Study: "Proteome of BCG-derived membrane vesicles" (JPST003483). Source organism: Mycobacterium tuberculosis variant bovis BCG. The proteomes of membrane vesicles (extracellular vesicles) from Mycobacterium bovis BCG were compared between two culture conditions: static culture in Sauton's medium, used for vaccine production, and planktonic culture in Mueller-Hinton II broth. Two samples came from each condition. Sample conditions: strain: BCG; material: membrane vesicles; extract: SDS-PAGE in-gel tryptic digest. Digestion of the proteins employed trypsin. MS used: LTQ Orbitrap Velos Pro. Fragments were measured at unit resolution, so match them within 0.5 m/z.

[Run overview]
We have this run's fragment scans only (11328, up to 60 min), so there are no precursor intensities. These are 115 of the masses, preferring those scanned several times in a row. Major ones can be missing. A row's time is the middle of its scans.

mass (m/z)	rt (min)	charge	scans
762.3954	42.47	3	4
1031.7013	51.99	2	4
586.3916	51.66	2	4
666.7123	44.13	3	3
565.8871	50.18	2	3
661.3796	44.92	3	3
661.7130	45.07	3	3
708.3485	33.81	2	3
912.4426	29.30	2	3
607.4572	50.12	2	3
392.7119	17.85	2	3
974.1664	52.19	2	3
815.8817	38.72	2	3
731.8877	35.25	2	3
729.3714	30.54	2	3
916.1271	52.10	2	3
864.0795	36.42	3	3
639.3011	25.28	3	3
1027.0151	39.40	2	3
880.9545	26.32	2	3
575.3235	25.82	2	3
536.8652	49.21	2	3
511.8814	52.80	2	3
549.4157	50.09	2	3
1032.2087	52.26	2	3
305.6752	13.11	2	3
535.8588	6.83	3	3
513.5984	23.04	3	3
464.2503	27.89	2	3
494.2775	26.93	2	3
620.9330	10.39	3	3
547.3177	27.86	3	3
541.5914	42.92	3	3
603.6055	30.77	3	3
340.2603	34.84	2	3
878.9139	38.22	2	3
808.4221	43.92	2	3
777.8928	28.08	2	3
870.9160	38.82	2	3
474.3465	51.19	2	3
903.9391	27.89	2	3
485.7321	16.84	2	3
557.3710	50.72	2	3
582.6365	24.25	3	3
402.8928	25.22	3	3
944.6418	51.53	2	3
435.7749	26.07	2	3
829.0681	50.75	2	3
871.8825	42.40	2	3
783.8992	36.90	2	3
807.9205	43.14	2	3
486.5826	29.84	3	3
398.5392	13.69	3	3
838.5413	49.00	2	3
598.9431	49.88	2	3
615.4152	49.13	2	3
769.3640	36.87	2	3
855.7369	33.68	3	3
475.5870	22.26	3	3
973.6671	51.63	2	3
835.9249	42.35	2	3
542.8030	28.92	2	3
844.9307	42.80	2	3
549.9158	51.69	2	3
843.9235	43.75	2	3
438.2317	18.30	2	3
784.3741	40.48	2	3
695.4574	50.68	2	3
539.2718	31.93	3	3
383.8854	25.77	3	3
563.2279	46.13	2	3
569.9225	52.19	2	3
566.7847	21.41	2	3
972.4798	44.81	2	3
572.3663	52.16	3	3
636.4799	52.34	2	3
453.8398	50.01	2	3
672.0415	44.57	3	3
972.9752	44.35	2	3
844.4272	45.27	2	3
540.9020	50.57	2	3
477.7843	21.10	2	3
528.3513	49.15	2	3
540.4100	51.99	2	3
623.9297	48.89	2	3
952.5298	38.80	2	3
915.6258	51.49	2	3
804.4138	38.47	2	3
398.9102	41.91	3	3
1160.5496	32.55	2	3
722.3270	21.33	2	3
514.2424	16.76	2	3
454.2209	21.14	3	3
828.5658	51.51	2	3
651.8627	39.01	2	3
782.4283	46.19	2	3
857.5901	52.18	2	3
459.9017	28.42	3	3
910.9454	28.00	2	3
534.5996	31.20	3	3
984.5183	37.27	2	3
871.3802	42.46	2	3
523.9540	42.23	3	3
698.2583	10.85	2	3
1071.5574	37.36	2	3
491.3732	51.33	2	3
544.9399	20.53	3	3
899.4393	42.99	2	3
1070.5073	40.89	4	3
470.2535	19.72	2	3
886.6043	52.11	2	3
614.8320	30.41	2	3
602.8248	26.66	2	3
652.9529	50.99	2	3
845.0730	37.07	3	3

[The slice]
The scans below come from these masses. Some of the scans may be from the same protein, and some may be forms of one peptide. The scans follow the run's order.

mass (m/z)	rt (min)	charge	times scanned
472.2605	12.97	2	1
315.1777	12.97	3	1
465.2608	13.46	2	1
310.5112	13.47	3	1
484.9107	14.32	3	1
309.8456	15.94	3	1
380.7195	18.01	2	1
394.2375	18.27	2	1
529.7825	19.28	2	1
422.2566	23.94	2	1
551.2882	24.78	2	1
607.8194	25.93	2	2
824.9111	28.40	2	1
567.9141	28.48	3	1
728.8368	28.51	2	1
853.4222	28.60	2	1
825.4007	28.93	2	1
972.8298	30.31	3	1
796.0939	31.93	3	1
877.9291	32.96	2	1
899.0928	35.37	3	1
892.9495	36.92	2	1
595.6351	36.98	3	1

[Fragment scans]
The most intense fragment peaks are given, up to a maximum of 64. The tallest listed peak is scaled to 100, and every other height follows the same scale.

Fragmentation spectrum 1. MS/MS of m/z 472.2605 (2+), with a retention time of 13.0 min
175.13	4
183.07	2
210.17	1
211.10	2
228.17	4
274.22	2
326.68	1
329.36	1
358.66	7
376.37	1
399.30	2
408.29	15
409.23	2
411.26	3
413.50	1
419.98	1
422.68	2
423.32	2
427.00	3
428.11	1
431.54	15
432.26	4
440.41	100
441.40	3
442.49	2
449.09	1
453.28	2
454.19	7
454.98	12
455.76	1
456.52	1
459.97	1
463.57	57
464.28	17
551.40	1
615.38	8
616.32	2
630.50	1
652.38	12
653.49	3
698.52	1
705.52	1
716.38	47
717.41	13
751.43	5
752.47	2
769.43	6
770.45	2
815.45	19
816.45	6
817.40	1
Identified fragments:
463.57  parent-H2O^2+
716.38  y6
815.45  y7
408.29  y7^2+
717.41  y6 isotope
652.38  b6-H2O
615.38  y5
358.66  y6^2+
816.45  y7 isotope
769.43  b7
751.43  b7-H2O
228.17  b2
175.13  y1
653.49  b6-H2O isotope
411.26  y3
211.10  b2-NH3
274.22  y2
770.45  b7 isotope
616.32  y5 isotope
Suggested sequence: KVTGM(ox)HVR - confident

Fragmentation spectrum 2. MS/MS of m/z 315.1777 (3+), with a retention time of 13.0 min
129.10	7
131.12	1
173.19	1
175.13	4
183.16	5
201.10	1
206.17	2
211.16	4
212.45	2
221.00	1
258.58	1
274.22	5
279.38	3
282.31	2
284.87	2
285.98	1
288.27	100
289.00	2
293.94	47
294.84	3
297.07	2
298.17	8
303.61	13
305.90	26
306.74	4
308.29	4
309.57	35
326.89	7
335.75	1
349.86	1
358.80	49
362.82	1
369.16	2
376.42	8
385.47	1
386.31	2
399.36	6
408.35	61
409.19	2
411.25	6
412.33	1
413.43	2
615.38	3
Same neutral mass as scan 1, in a different charge state and at about the same time. Recurring here: that scan's y1, y2, y3, y5, y6^2+ and y7^2+.
Identified fragments:
408.35  y7^2+
358.80  y6^2+
309.57  parent-H2O^3+
411.25  y3
274.22  y2
211.16  b2-NH3
175.13  y1
308.29  y5^2+
615.38  y5
412.33  y3 isotope
Suggested sequence: KVTGM(ox)HVR - confident

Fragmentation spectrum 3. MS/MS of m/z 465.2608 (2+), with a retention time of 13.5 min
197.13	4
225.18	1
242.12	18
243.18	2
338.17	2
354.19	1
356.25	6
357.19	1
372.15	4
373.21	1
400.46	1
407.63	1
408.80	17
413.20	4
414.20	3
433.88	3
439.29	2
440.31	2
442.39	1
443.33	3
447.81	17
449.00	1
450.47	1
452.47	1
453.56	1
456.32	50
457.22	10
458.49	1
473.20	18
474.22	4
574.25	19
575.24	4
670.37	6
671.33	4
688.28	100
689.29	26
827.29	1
Identified fragments:
688.28  y6
456.32  parent-H2O^2+
689.29  y6 isotope
574.25  y5
473.20  y4
242.12  b2
408.80  y7^2+
670.37  y6-H2O
356.25  b3
575.24  y5 isotope
474.22  y4 isotope
439.29  b4-H2O
357.19  b3 isotope
Suggested sequence: LKNTPNSR - confident

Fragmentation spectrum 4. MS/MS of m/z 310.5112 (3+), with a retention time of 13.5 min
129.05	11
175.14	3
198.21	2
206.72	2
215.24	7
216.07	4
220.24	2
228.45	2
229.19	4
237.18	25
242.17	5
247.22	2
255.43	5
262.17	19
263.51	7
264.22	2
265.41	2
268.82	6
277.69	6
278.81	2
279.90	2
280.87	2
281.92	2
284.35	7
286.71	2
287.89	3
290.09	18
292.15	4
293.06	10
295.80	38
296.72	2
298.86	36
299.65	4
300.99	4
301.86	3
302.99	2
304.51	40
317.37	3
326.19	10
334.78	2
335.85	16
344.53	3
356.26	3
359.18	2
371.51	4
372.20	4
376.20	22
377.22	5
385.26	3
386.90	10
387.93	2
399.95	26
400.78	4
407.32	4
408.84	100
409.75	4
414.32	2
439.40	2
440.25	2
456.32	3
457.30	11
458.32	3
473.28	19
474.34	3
Same neutral mass as scan 3, at another charge and at about the same time. Shared peaks include that scan's b2, b3, y4 and y7^2+.
Identified fragments:
408.84  y7^2+
304.51  parent-H2O^3+
399.95  y7-H2O^2+
237.18  y4^2+
376.20  y3
262.17  y2
473.28  y4
335.85  y6-H2O^2+
457.30  b4
242.17  b2
377.22  y3 isotope
175.14  y1
474.34  y4 isotope
458.32  b4 isotope
356.26  b3
Suggested sequence: LKNTPNSR - confident

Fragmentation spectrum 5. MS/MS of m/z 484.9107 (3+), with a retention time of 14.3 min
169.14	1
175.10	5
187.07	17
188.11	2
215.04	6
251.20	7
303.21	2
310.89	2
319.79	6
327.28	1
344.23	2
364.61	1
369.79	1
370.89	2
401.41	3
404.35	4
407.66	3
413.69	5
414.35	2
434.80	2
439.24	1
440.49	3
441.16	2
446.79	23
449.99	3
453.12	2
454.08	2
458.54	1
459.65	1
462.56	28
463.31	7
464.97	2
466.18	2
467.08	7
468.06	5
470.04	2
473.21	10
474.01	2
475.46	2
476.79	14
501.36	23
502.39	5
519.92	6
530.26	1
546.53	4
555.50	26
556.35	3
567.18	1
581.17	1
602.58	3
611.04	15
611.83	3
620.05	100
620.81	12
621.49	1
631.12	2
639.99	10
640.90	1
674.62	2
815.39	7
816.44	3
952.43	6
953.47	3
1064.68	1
Identified fragments:
620.05  y10^2+
462.56  y7^2+
555.50  y9^2+
501.36  y4
446.79  y11^3+
187.07  a2
611.04  y10-H2O^2+
476.79  b8^2+
639.99  b11^2+
815.39  b7
319.79  y5^2+
215.04  b2
952.43  b8
519.92  y8^2+
502.39  y4 isotope
175.10  y1
404.35  y3
953.47  b8 isotope
816.44  b7 isotope
344.23  b3
530.26  b5
Suggested sequence: DVEADREHPTKR - confident

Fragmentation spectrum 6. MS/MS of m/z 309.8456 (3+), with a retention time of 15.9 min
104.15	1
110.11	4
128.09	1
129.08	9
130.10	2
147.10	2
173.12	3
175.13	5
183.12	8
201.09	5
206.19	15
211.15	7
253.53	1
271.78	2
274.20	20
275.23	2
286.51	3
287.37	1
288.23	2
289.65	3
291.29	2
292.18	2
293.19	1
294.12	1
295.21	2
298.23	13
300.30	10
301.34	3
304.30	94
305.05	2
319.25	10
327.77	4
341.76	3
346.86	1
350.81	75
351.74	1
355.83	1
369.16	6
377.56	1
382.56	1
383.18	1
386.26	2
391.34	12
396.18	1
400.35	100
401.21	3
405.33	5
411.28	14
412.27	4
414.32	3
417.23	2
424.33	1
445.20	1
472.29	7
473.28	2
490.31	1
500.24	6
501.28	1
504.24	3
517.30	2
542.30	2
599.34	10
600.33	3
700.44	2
Compared with scan 1, this peptide measures about 15.99 Da lighter. Shared peaks include scan 1's y1, y2 and y3. Shifted by that mass, divided by the ion's charge: that scan's y5 to 599.34, y6 to 700.44, y6^2+ to 350.81, y7^2+ to 400.35.
Identified fragments:
400.35  y7^2+
304.30  parent-H2O^3+
350.81  y6^2+
274.20  y2
206.19  y3^2+
411.28  y3
391.34  y7-H2O^2+
599.34  y5
300.30  y5^2+
211.15  b2-NH3
175.13  y1
110.11  imm. H
412.27  y3 isotope
327.77  b6^2+
600.33  y5 isotope
271.78  y4^2+
517.30  b5
700.44  y6
Suggested sequence: KVTGMHVR - confident

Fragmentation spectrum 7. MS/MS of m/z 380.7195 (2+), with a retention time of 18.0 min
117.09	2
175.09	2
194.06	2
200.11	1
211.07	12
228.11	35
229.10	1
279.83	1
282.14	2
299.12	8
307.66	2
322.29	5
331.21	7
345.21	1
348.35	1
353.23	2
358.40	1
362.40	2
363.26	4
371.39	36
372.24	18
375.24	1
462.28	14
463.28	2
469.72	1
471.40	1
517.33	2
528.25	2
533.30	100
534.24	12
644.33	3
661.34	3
Identified fragments:
533.30  y5
371.39  parent-H2O^2+
228.11  b2
462.28  y4
534.24  y5 isotope
211.07  b2-NH3
299.12  b3
331.21  y6^2+
322.29  y6-H2O^2+
644.33  y6-NH3
661.34  y6
175.09  y1
463.28  y4 isotope
375.24  y3
Suggested sequence: VQASSLR - fairly confident

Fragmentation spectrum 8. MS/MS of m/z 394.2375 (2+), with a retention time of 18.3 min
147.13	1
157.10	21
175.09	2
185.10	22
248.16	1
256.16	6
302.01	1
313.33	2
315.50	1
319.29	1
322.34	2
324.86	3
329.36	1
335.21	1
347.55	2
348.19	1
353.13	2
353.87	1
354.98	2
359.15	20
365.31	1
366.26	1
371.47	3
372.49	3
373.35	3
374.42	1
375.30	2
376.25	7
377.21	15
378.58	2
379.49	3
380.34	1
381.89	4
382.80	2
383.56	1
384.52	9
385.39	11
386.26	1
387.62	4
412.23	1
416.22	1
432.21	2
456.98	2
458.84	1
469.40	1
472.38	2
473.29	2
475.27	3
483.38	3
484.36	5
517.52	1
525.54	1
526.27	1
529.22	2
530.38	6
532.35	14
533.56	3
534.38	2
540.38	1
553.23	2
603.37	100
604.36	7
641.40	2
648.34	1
Identified fragments:
603.37  y7
185.10  b2
157.10  a2
359.15  y8^2+
532.35  y6
385.39  parent-H2O^2+
604.36  y7 isotope
256.16  b3
475.27  y5
Suggested sequence: AIAGGVATK - confident

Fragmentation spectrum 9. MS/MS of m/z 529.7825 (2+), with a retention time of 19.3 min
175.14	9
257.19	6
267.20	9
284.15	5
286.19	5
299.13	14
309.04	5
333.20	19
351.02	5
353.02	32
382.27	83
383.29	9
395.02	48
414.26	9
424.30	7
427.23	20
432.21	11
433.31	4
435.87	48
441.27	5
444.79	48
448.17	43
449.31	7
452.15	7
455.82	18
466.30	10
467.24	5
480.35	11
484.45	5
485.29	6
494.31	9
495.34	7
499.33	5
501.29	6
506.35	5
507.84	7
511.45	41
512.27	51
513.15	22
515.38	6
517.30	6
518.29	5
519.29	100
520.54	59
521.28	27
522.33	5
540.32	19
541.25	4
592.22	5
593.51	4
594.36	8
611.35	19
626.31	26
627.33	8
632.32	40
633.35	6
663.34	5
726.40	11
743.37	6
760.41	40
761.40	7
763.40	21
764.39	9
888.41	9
Identified fragments:
519.29  y5
520.54  parent-H2O^2+
444.79  y8^2+
448.17  y4
632.32  y6
760.41  y7
427.23  b4
540.32  b5
333.20  y3
611.35  b6
299.13  b3
726.40  b7
480.35  y9^2+
888.41  y8
175.14  y1
594.36  b6-NH3
449.31  y4 isotope
761.40  y7 isotope
633.35  y6 isotope
501.29  y5-H2O
743.37  y7-NH3
541.25  b5 isotope
Suggested sequence: VAQQLADTGR - confident

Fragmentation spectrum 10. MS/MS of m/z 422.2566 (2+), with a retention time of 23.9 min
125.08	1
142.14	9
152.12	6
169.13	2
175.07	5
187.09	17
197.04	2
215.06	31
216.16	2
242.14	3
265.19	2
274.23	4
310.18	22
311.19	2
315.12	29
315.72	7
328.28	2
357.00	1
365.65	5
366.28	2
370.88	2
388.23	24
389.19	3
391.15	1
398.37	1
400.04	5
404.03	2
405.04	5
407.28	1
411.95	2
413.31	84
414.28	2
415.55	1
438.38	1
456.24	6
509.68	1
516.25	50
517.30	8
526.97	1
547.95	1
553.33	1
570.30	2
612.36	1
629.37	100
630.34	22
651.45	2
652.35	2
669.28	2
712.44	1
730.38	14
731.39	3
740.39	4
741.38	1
Identified fragments:
629.37  y5
413.31  parent-H2O^2+
516.25  y4
215.06  b2
315.12  y5^2+
388.23  y3
630.34  y5 isotope
310.18  b3-H2O
187.09  a2
730.38  y6
517.30  y4 isotope
456.24  b4
365.65  y6^2+
175.07  y1
274.23  y2
731.39  y6 isotope
389.19  y3 isotope
652.35  b6-NH3
197.04  b2-H2O
669.28  b6
Suggested sequence: LTIQNVR - confident

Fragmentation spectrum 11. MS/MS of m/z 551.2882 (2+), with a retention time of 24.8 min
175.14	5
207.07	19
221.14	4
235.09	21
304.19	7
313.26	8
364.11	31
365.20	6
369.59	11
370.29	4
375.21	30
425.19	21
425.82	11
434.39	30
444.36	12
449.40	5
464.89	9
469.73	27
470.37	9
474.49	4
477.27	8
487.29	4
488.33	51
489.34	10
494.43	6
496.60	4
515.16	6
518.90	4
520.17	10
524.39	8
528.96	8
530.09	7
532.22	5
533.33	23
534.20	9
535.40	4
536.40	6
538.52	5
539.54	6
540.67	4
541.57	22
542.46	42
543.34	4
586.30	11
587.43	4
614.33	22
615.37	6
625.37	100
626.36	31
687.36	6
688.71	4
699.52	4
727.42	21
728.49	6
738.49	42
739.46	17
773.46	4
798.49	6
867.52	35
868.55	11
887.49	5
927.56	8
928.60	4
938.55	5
Identified fragments:
625.37  y5
488.33  y4
738.49  y6
542.46  parent-H2O^2+
867.52  y7
364.11  b3
626.36  y5 isotope
375.21  y3
434.39  y7^2+
469.73  y8^2+
614.33  b5
727.42  b6
235.09  b2
207.07  a2
739.46  y6 isotope
586.30  a5
868.55  y7 isotope
489.34  y4 isotope
313.26  y5^2+
477.27  b4
927.56  b8
304.19  y2
365.20  b3 isotope
615.37  b5 isotope
798.49  b7
728.49  b6 isotope
175.14  y1
938.55  y8
928.60  b8 isotope
Suggested sequence: YAELHLAER - confident

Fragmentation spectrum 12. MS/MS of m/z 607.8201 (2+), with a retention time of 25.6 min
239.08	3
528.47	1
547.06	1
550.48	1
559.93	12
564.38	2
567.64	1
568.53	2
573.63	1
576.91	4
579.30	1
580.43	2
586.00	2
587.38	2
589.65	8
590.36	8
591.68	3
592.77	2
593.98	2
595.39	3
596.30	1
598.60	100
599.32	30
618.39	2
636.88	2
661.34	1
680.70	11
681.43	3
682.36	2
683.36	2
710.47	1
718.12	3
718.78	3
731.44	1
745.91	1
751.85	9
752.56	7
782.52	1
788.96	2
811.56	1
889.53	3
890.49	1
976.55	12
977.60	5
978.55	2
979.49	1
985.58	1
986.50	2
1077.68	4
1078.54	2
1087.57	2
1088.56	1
Identified fragments:
598.60  parent-H2O^2+
976.55  y9
977.60  y9 isotope
1077.68  y10
239.08  b2
889.53  y8
1078.54  y10 isotope
890.49  y8 isotope
Suggested sequence: HTSGTLAC(cam)LVR - confident

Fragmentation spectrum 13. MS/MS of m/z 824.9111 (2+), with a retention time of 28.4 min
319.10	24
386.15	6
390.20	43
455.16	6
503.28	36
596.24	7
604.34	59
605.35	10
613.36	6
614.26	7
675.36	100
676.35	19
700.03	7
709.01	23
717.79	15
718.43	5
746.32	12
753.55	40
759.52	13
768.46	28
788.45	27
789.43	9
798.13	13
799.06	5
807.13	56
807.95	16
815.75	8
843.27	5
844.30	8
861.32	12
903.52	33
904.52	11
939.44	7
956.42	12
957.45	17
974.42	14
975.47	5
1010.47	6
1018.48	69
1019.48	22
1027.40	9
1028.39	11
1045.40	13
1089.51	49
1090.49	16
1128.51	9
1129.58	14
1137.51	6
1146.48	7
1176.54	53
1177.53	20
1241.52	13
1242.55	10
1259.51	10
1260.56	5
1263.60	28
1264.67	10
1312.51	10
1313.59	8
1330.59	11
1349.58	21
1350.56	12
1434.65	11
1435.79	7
Identified fragments:
675.36  y7
1018.48  y10
604.34  y6
1176.54  y12
1089.51  y11
390.20  y4
503.28  y5
903.52  y9
768.46  y16^2+
1263.60  y13
788.45  y8
319.10  y3
709.01  y15-H2O^2+
1019.48  y10 isotope
1177.53  y12 isotope
676.35  y7 isotope
957.45  b10-NH3
1090.49  y11 isotope
717.79  y15^2+
974.42  b10
1129.58  b12-NH3
1241.52  b13-H2O
759.52  y16-H2O^2+
1045.40  b11
746.32  b8
956.42  b10-H2O
861.32  b9
904.52  y9 isotope
1028.39  b11-NH3
1434.65  y15
1330.59  b14
1264.67  y13 isotope
1259.51  b13
605.35  y6 isotope
1027.40  b11-H2O
789.43  y8 isotope
1128.51  b12-H2O
815.75  parent-H2O^2+
844.30  b9-NH3
1146.48  b12
1435.79  y15 isotope
614.26  b7-NH3
455.16  b5-H2O
386.15  b4
613.36  b7-H2O
975.47  b10 isotope
843.27  b9-H2O
1260.56  b13 isotope
Suggested sequence: ITGNSSADDIATLAGSR - confident

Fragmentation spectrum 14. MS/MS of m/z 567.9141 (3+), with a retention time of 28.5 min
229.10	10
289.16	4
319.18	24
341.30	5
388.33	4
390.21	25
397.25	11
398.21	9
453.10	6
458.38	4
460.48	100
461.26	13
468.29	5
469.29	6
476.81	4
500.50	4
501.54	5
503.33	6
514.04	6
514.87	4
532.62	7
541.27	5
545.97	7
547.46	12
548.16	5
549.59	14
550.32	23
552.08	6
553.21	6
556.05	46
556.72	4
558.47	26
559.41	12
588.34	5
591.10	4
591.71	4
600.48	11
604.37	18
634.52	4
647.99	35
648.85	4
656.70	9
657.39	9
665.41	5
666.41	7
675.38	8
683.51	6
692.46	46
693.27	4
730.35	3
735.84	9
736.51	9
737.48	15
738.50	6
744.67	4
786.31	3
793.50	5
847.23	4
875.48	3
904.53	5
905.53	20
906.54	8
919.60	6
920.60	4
Identified fragments:
692.46  b14^2+
647.99  b13-H2O^2+
390.21  y4
319.18  y3
604.37  y6
549.59  b11^2+
600.48  b12^2+
656.70  b13^2+
675.38  y7
503.33  y5
Suggested sequence: ITGNSSADDIATLAGSR, carrying an iron(III) ion in place of three protons (+52.911 Da) at an undetermined site - tentative

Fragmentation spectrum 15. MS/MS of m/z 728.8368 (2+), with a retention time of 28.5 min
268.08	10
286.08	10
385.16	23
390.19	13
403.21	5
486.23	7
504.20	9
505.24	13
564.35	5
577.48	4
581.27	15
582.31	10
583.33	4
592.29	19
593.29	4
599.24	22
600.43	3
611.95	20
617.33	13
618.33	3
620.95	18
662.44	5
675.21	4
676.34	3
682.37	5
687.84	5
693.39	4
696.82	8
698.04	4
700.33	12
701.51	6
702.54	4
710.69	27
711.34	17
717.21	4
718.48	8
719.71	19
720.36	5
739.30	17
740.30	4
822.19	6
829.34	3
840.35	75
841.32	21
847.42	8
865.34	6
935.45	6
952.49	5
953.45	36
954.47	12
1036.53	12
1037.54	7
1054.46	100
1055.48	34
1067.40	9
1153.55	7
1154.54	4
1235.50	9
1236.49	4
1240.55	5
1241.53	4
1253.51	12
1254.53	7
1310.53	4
Identified fragments:
1054.46  y9
840.35  y7
953.45  y8
1055.48  y9 isotope
385.16  b4-H2O
599.24  b6-H2O
841.32  y7 isotope
611.95  y11-H2O^2+
719.71  parent-H2O^2+
592.29  y5
620.95  y11^2+
739.30  y6
617.33  b6
505.24  y4
390.19  y3
954.47  y8 isotope
1253.51  b11
1036.53  y9-H2O
700.33  b7-H2O
286.08  b3-H2O
1235.50  b11-H2O
504.20  b5
1067.40  b10
847.42  b8-H2O
718.48  b7
1153.55  y10
486.23  b5-H2O
1254.53  b11 isotope
865.34  b8
701.51  b7-H2O isotope
935.45  y8-H2O
403.21  b4
1240.55  y11
952.49  b9
1236.49  b11-H2O isotope
593.29  y5 isotope
740.30  y6 isotope
1310.53  b12
1154.54  y10 isotope
577.48  y10^2+
1241.53  y11 isotope
600.43  b6-H2O isotope
618.33  b6 isotope
Suggested sequence: DTSVTLTM(ox)SDWGK - confident

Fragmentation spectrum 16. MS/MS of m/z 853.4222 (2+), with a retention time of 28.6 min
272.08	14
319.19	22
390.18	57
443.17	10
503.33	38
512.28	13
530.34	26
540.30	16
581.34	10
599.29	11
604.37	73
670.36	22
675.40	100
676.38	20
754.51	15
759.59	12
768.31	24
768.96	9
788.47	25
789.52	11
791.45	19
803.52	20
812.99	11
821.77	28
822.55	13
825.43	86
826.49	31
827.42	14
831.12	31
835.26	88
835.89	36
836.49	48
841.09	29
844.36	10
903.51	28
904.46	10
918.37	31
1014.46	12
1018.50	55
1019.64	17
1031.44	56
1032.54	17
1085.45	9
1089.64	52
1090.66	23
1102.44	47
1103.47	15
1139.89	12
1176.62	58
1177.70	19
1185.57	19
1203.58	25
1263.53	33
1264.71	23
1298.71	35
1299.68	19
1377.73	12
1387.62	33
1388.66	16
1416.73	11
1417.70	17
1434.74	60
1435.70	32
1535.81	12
Compared with scan 13, the neutral mass is about 57.02 Da heavier. The peaks in common include scan 13's y8, y9, y10, y11, y12, y13, y15 and y16^2+. Moved by the same mass: scan 13's b4 to 443.17, b8 to 803.52, b9 to 918.37, b10 to 1031.44, b11 to 1102.44.
Identified fragments:
675.40  y7
604.37  y6
1434.74  y15
1176.62  y12
390.18  y4
1031.44  b10
1018.50  y10
1089.64  y11
1102.44  b11
503.33  y5
1298.71  b13-H2O
1387.62  b14
1263.53  y13
1435.70  y15 isotope
918.37  b9
903.51  y9
530.34  b5
788.47  y8
1203.58  b12
768.31  y16^2+
1264.71  y13 isotope
1090.66  y11 isotope
670.36  b7-H2O
319.19  y3
676.38  y7 isotope
803.52  b8
1299.68  b13-H2O isotope
1177.70  y12 isotope
1185.57  b12-H2O
1032.54  b10 isotope
1019.64  y10 isotope
1417.70  y15-NH3
1388.66  b14 isotope
1103.47  b11 isotope
272.08  b2
512.28  b5-H2O
1377.73  y14
1535.81  y16
1014.46  b10-NH3
789.52  y8 isotope
1416.73  y15-H2O or a15
599.29  b6-H2O
443.17  b4
904.46  y9 isotope
844.36  parent-H2O^2+
1085.45  b11-NH3
Suggested sequence: (cam)-ITGNSSADDIATLAGSR - fairly confident

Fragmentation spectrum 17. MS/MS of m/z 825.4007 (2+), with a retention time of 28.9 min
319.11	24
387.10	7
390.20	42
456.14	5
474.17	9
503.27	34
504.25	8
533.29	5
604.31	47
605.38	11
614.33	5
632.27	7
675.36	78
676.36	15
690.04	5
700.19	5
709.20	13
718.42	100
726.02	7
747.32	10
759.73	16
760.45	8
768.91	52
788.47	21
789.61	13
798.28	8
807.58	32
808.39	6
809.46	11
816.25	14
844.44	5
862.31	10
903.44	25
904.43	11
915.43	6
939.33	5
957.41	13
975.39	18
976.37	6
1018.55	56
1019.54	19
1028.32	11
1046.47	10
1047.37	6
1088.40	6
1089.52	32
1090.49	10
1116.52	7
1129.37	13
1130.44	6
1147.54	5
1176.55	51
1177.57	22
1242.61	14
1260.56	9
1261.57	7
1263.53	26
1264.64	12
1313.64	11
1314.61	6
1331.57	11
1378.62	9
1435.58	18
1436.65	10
Compared with scan 13, the neutral mass is about 0.98 Da heavier. The peaks in common include scan 13's y7, y8, y9, y10, y11, y12, y13 and y16^2+.
Identified fragments:
718.42  y15^2+
675.36  y7
1018.55  y10
768.91  y16^2+
1176.55  y12
604.31  y6
390.20  y4
503.27  y5
1089.52  y11
1263.53  y13
903.44  y9
319.11  y3
1177.57  y12 isotope
788.47  y8
1019.54  y10 isotope
1435.58  y15
975.39  b10
676.36  y7 isotope
816.25  parent-H2O^2+
1242.61  b13-H2O
957.41  b10-H2O
1129.37  b12-H2O
789.61  y8 isotope
1264.64  y13 isotope
605.38  y6 isotope
1331.57  b14
904.43  y9 isotope
1313.64  b14-H2O
1046.47  b11
1436.65  y15 isotope
1090.49  y11 isotope
862.31  b9
747.32  b8
1378.62  y14
1260.56  b13
474.17  b5
504.25  y5 isotope
387.10  b4
632.27  b7
1261.57  b13 isotope
976.37  b10 isotope
1047.37  b11 isotope
690.04  y14^2+
1147.54  b12
844.44  b9-H2O
614.33  b7-H2O
456.14  b5-H2O
533.29  a6
Suggested sequence: ITGN(deam)SSADDIATLAGSR - confident

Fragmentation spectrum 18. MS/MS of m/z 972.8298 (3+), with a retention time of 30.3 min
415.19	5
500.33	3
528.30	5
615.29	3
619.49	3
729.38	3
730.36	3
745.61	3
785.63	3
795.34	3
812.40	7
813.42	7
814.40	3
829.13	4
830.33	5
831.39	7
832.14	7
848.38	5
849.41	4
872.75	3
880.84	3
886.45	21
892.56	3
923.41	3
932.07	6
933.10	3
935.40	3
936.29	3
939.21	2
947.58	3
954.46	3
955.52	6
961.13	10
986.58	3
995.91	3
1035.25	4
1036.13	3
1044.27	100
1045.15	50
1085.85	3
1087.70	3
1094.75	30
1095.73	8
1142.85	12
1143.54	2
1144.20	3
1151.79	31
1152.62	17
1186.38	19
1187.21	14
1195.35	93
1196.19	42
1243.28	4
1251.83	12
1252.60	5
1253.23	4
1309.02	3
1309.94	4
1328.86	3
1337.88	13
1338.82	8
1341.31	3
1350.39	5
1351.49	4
Identified fragments:
1044.27  y21^2+
1195.35  y24^2+
1151.79  y23^2+
1094.75  y22^2+
886.45  y27-H2O^3+ or y27-NH3^3+
1186.38  y24-H2O^2+
1337.88  y27^2+
1251.83  y25^2+
1142.85  y23-H2O^2+
812.40  b8-H2O
415.19  b4
1350.39  b27^2+
848.38  y8
528.30  b5
729.38  b7
947.58  y9
745.61  y15^2+
615.29  b6
Suggested sequence: LEGDISNTPQTVATGSATLLVGNKSEDAK - confident

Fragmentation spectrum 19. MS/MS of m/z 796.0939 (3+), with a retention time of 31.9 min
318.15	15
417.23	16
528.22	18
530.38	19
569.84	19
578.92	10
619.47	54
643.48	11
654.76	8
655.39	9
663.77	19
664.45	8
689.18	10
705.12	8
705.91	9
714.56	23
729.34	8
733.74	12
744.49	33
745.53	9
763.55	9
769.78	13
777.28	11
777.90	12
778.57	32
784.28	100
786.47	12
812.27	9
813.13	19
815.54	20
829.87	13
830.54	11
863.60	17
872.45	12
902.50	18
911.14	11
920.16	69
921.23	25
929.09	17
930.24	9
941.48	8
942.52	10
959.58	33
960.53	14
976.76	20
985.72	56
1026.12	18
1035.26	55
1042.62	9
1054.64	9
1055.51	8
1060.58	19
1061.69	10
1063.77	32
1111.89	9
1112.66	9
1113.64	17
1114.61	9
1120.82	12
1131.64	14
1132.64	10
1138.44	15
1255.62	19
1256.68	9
Compared with scan 18, this peptide measures about 530.21 Da lighter. The peaks in common include that scan's b5 and b7. Shifted by that mass: scan 18's y8 to 318.15 (y3 here), y9 to 417.23 (y4 here).
Identified fragments:
920.16  b19-H2O^2+
985.72  b20^2+
1035.26  b21^2+
619.47  b12-H2O^2+
744.49  y7
959.58  y10
1063.77  b22^2+
714.56  b14^2+
815.54  y8
1255.62  b12
813.13  b17-H2O^2+
530.38  y5
663.77  b13^2+
1060.58  y11
528.22  b5
1026.12  b21-H2O^2+
902.50  y9
863.60  b18-H2O^2+
929.09  b19^2+
417.23  y4
318.15  y3
1131.64  y12
960.53  y10 isotope
872.45  b18^2+
1120.82  b23^2+
786.47  b16^2+
830.54  b8
643.48  y6
1061.69  y11 isotope
942.52  y10-NH3
1132.64  y12 isotope
1256.68  b12 isotope
1054.64  b22-H2O^2+
745.53  y7 isotope
1042.62  y11-H2O
729.34  b7
Suggested sequence: LEGDISNTPQTVATGSATLLVGNK - fairly confident

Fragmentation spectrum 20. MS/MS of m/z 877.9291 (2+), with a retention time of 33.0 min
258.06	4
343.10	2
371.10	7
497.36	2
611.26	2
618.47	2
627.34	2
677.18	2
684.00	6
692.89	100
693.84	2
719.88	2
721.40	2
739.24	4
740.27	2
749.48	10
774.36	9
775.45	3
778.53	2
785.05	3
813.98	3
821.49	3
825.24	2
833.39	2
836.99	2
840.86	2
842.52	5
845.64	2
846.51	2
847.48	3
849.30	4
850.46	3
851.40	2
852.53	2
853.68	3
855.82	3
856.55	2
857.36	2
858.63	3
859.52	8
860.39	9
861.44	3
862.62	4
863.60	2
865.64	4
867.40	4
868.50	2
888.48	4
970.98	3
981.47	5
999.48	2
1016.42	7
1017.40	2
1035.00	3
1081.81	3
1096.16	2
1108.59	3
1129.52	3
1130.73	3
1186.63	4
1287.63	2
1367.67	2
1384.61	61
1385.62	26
Identified fragments:
692.89  y12^2+
1384.61  y12
1385.62  y12 isotope
749.48  y13^2+
774.36  y6
1016.42  y8
371.10  b4
981.47  b10
739.24  b8
1186.63  y10
867.40  b9
888.48  y7
258.06  b3
785.05  y14^2+
775.45  y6 isotope
1129.52  y9
343.10  a4
1017.40  y8 isotope
999.48  y8-NH3
868.50  b9 isotope
740.27  b8 isotope
Suggested sequence: DAAIPTGIQNPC(pam)FSHI - leaning

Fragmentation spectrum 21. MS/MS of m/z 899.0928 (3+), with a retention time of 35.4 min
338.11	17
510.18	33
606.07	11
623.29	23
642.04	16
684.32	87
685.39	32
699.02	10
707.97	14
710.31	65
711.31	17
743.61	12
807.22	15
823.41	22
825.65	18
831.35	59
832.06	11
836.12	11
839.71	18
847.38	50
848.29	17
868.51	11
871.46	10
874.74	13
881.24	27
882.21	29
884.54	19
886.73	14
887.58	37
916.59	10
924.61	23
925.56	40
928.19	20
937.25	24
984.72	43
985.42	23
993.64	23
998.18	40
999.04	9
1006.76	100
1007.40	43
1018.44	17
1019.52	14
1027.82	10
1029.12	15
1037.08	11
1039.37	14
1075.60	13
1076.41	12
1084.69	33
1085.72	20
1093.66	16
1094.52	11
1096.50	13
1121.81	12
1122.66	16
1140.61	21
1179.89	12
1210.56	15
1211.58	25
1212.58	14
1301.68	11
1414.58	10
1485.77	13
Identified fragments:
1006.76  y19^2+
684.32  b7
710.31  y6
847.38  b8
984.72  b20-H2O^2+
887.58  y17-H2O^2+
1084.69  b22-H2O^2+
510.18  y4
685.39  b7 isotope
937.25  b19^2+
623.29  y5
993.64  b20^2+
823.41  y7
839.71  y16^2+
848.29  b8 isotope
1018.44  b10
711.31  y6 isotope
338.11  y2
1093.66  b22^2+
1210.56  y11
886.73  b18^2+
1039.37  y9
1019.52  b10 isotope
707.97  b14^2+
1075.60  b11
1485.77  b15
1096.50  y10
743.61  b15^2+
1301.68  b13
1037.08  b21^2+
1414.58  b14
699.02  b14-H2O^2+
Suggested sequence: ADPGPFVYGNGPELANGDTLSIGDYR - confident

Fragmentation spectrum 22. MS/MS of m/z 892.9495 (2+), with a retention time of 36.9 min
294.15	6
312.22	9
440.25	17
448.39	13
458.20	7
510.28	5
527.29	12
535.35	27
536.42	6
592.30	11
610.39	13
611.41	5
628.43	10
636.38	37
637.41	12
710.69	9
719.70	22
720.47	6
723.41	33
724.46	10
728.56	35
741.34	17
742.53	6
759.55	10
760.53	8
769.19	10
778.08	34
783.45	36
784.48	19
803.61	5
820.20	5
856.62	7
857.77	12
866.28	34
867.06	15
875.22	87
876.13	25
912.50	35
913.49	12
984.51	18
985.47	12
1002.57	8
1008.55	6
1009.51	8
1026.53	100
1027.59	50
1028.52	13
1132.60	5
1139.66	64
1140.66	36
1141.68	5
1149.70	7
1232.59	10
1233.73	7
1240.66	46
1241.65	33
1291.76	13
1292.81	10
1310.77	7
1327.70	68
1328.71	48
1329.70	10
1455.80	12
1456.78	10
Identified fragments:
1026.53  y9
1327.70  y12
1139.66  y10
1027.59  y9 isotope
1328.71  y12 isotope
1240.66  y11
636.38  y6
1140.66  y10 isotope
783.45  y7
728.56  y13^2+
912.50  y8
778.08  y14^2+
1241.65  y11 isotope
535.35  y5
784.48  y7 isotope
984.51  b9-H2O
440.25  b4-H2O
741.34  b7-H2O
448.39  y4
1455.80  y13
913.49  y8 isotope
637.41  y6 isotope
527.29  b5-H2O
759.55  b7
1232.59  b11-H2O
1456.78  y13 isotope
628.43  b6-H2O
312.22  b3-H2O
1009.51  y9-NH3
1002.57  b9
458.20  b4
1310.77  y12-NH3
1149.70  b10
536.42  y5 isotope
1008.55  y9-H2O
1132.60  b10-NH3
Suggested sequence: ETVQSTLNEFTSSLTK - confident

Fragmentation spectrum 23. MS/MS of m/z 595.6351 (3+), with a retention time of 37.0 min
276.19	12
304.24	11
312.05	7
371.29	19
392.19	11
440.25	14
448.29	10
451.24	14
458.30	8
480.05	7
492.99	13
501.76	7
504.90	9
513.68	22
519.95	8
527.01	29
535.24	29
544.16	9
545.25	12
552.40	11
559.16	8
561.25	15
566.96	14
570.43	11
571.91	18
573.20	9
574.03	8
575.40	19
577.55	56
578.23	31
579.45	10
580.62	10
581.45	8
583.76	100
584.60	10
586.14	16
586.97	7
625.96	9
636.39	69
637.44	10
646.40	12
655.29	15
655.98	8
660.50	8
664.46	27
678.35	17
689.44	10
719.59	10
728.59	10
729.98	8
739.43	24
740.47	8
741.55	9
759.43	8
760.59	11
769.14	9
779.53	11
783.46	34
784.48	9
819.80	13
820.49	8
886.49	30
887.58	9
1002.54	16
The same neutral mass as scan 22, in a different charge state and at about the same time. Shared peaks include scan 22's b4, b7, b9, y4, y5, y6, y7 and y13^2+.
Identified fragments:
636.39  y6
783.46  y7
535.24  y5
664.46  y12^2+
575.40  b10^2+
1002.54  b9
440.25  b4-H2O
646.40  b6
545.25  b5
570.43  y10^2+
637.44  y6 isotope
728.59  y13^2+
448.29  y4
784.48  y7 isotope
625.96  b11^2+
759.43  b7
458.30  b4
312.05  b3-H2O
501.76  b9^2+
Suggested sequence: ETVQSTLNEFTSSLTK - confident

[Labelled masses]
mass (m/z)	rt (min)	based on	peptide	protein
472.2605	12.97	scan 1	KVTGM(ox)HVR	lprA
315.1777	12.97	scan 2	KVTGM(ox)HVR	lprA
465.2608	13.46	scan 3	LKNTPNSR	Rv0479c
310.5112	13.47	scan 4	LKNTPNSR	Rv0479c
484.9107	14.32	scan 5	DVEADREHPTKR	Rv3806c
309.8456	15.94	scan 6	KVTGMHVR	lprA
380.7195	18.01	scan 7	VQASSLR	atpF
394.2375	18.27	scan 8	AIAGGVATK	Rv3806c
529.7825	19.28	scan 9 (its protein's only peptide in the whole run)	VAQQLADTGR	Uncharacterized protein (O53387) (rests on one peptide)
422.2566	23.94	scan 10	LTIQNVR	Rv0479c
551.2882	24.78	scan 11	YAELHLAER	Rv3806c
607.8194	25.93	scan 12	HTSGTLAC(cam)LVR	lppI
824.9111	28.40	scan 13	ITGNSSADDIATLAGSR	lprA
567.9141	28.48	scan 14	ITGNSSADDIATLAGSR with an iron(III) ion in place of three protons (+52.911 Da) (unlocalised) (only a guess)	lprA, if the peptide is right
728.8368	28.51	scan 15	DTSVTLTM(ox)SDWGK	lprA
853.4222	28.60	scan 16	(cam)-ITGNSSADDIATLAGSR	lprA
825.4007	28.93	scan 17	ITGN(deam)SSADDIATLAGSR	lprA
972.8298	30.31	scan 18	LEGDISNTPQTVATGSATLLVGNKSEDAK	lprA
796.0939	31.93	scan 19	LEGDISNTPQTVATGSATLLVGNK	lprA
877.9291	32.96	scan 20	DAAIPTGIQNPC(pam)FSHI (uncertain)	Rv0479c, if the peptide is right
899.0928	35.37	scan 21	ADPGPFVYGNGPELANGDTLSIGDYR	lppI
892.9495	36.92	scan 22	ETVQSTLNEFTSSLTK	Rv0479c
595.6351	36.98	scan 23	ETVQSTLNEFTSSLTK	Rv0479c

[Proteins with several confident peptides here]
- Scans 1, 2, 6, 13, 15, 16, 17, 18 and 19: 5 peptides of Lipoprotein LprA (lprA, P9WK55). These scans cover residues 59-66, 81-109, 175-191 and 224-236 of its 244 residues. Scan 14 may belong here too.
- Scans 3, 4, 10, 22 and 23: 3 peptides of Uncharacterized protein Rv0479c (Rv0479c, P9WKV7). These scans cover residues 196-210 and 292-307 of its 348 residues. Scan 20 may belong here too.
- Scans 5, 8 and 11: 3 peptides of Decaprenyl-phosphate phosphoribosyltransferase (Rv3806c, P9WFR5). These scans cover residues 77-88, 161-169 and 193-201 of its 302 residues.
- Scans 12 and 21: 2 peptides of Lipoprotein LppI (lppI, A0A045IQP9). These scans cover residues 102-112 and 146-171 of its 218 residues.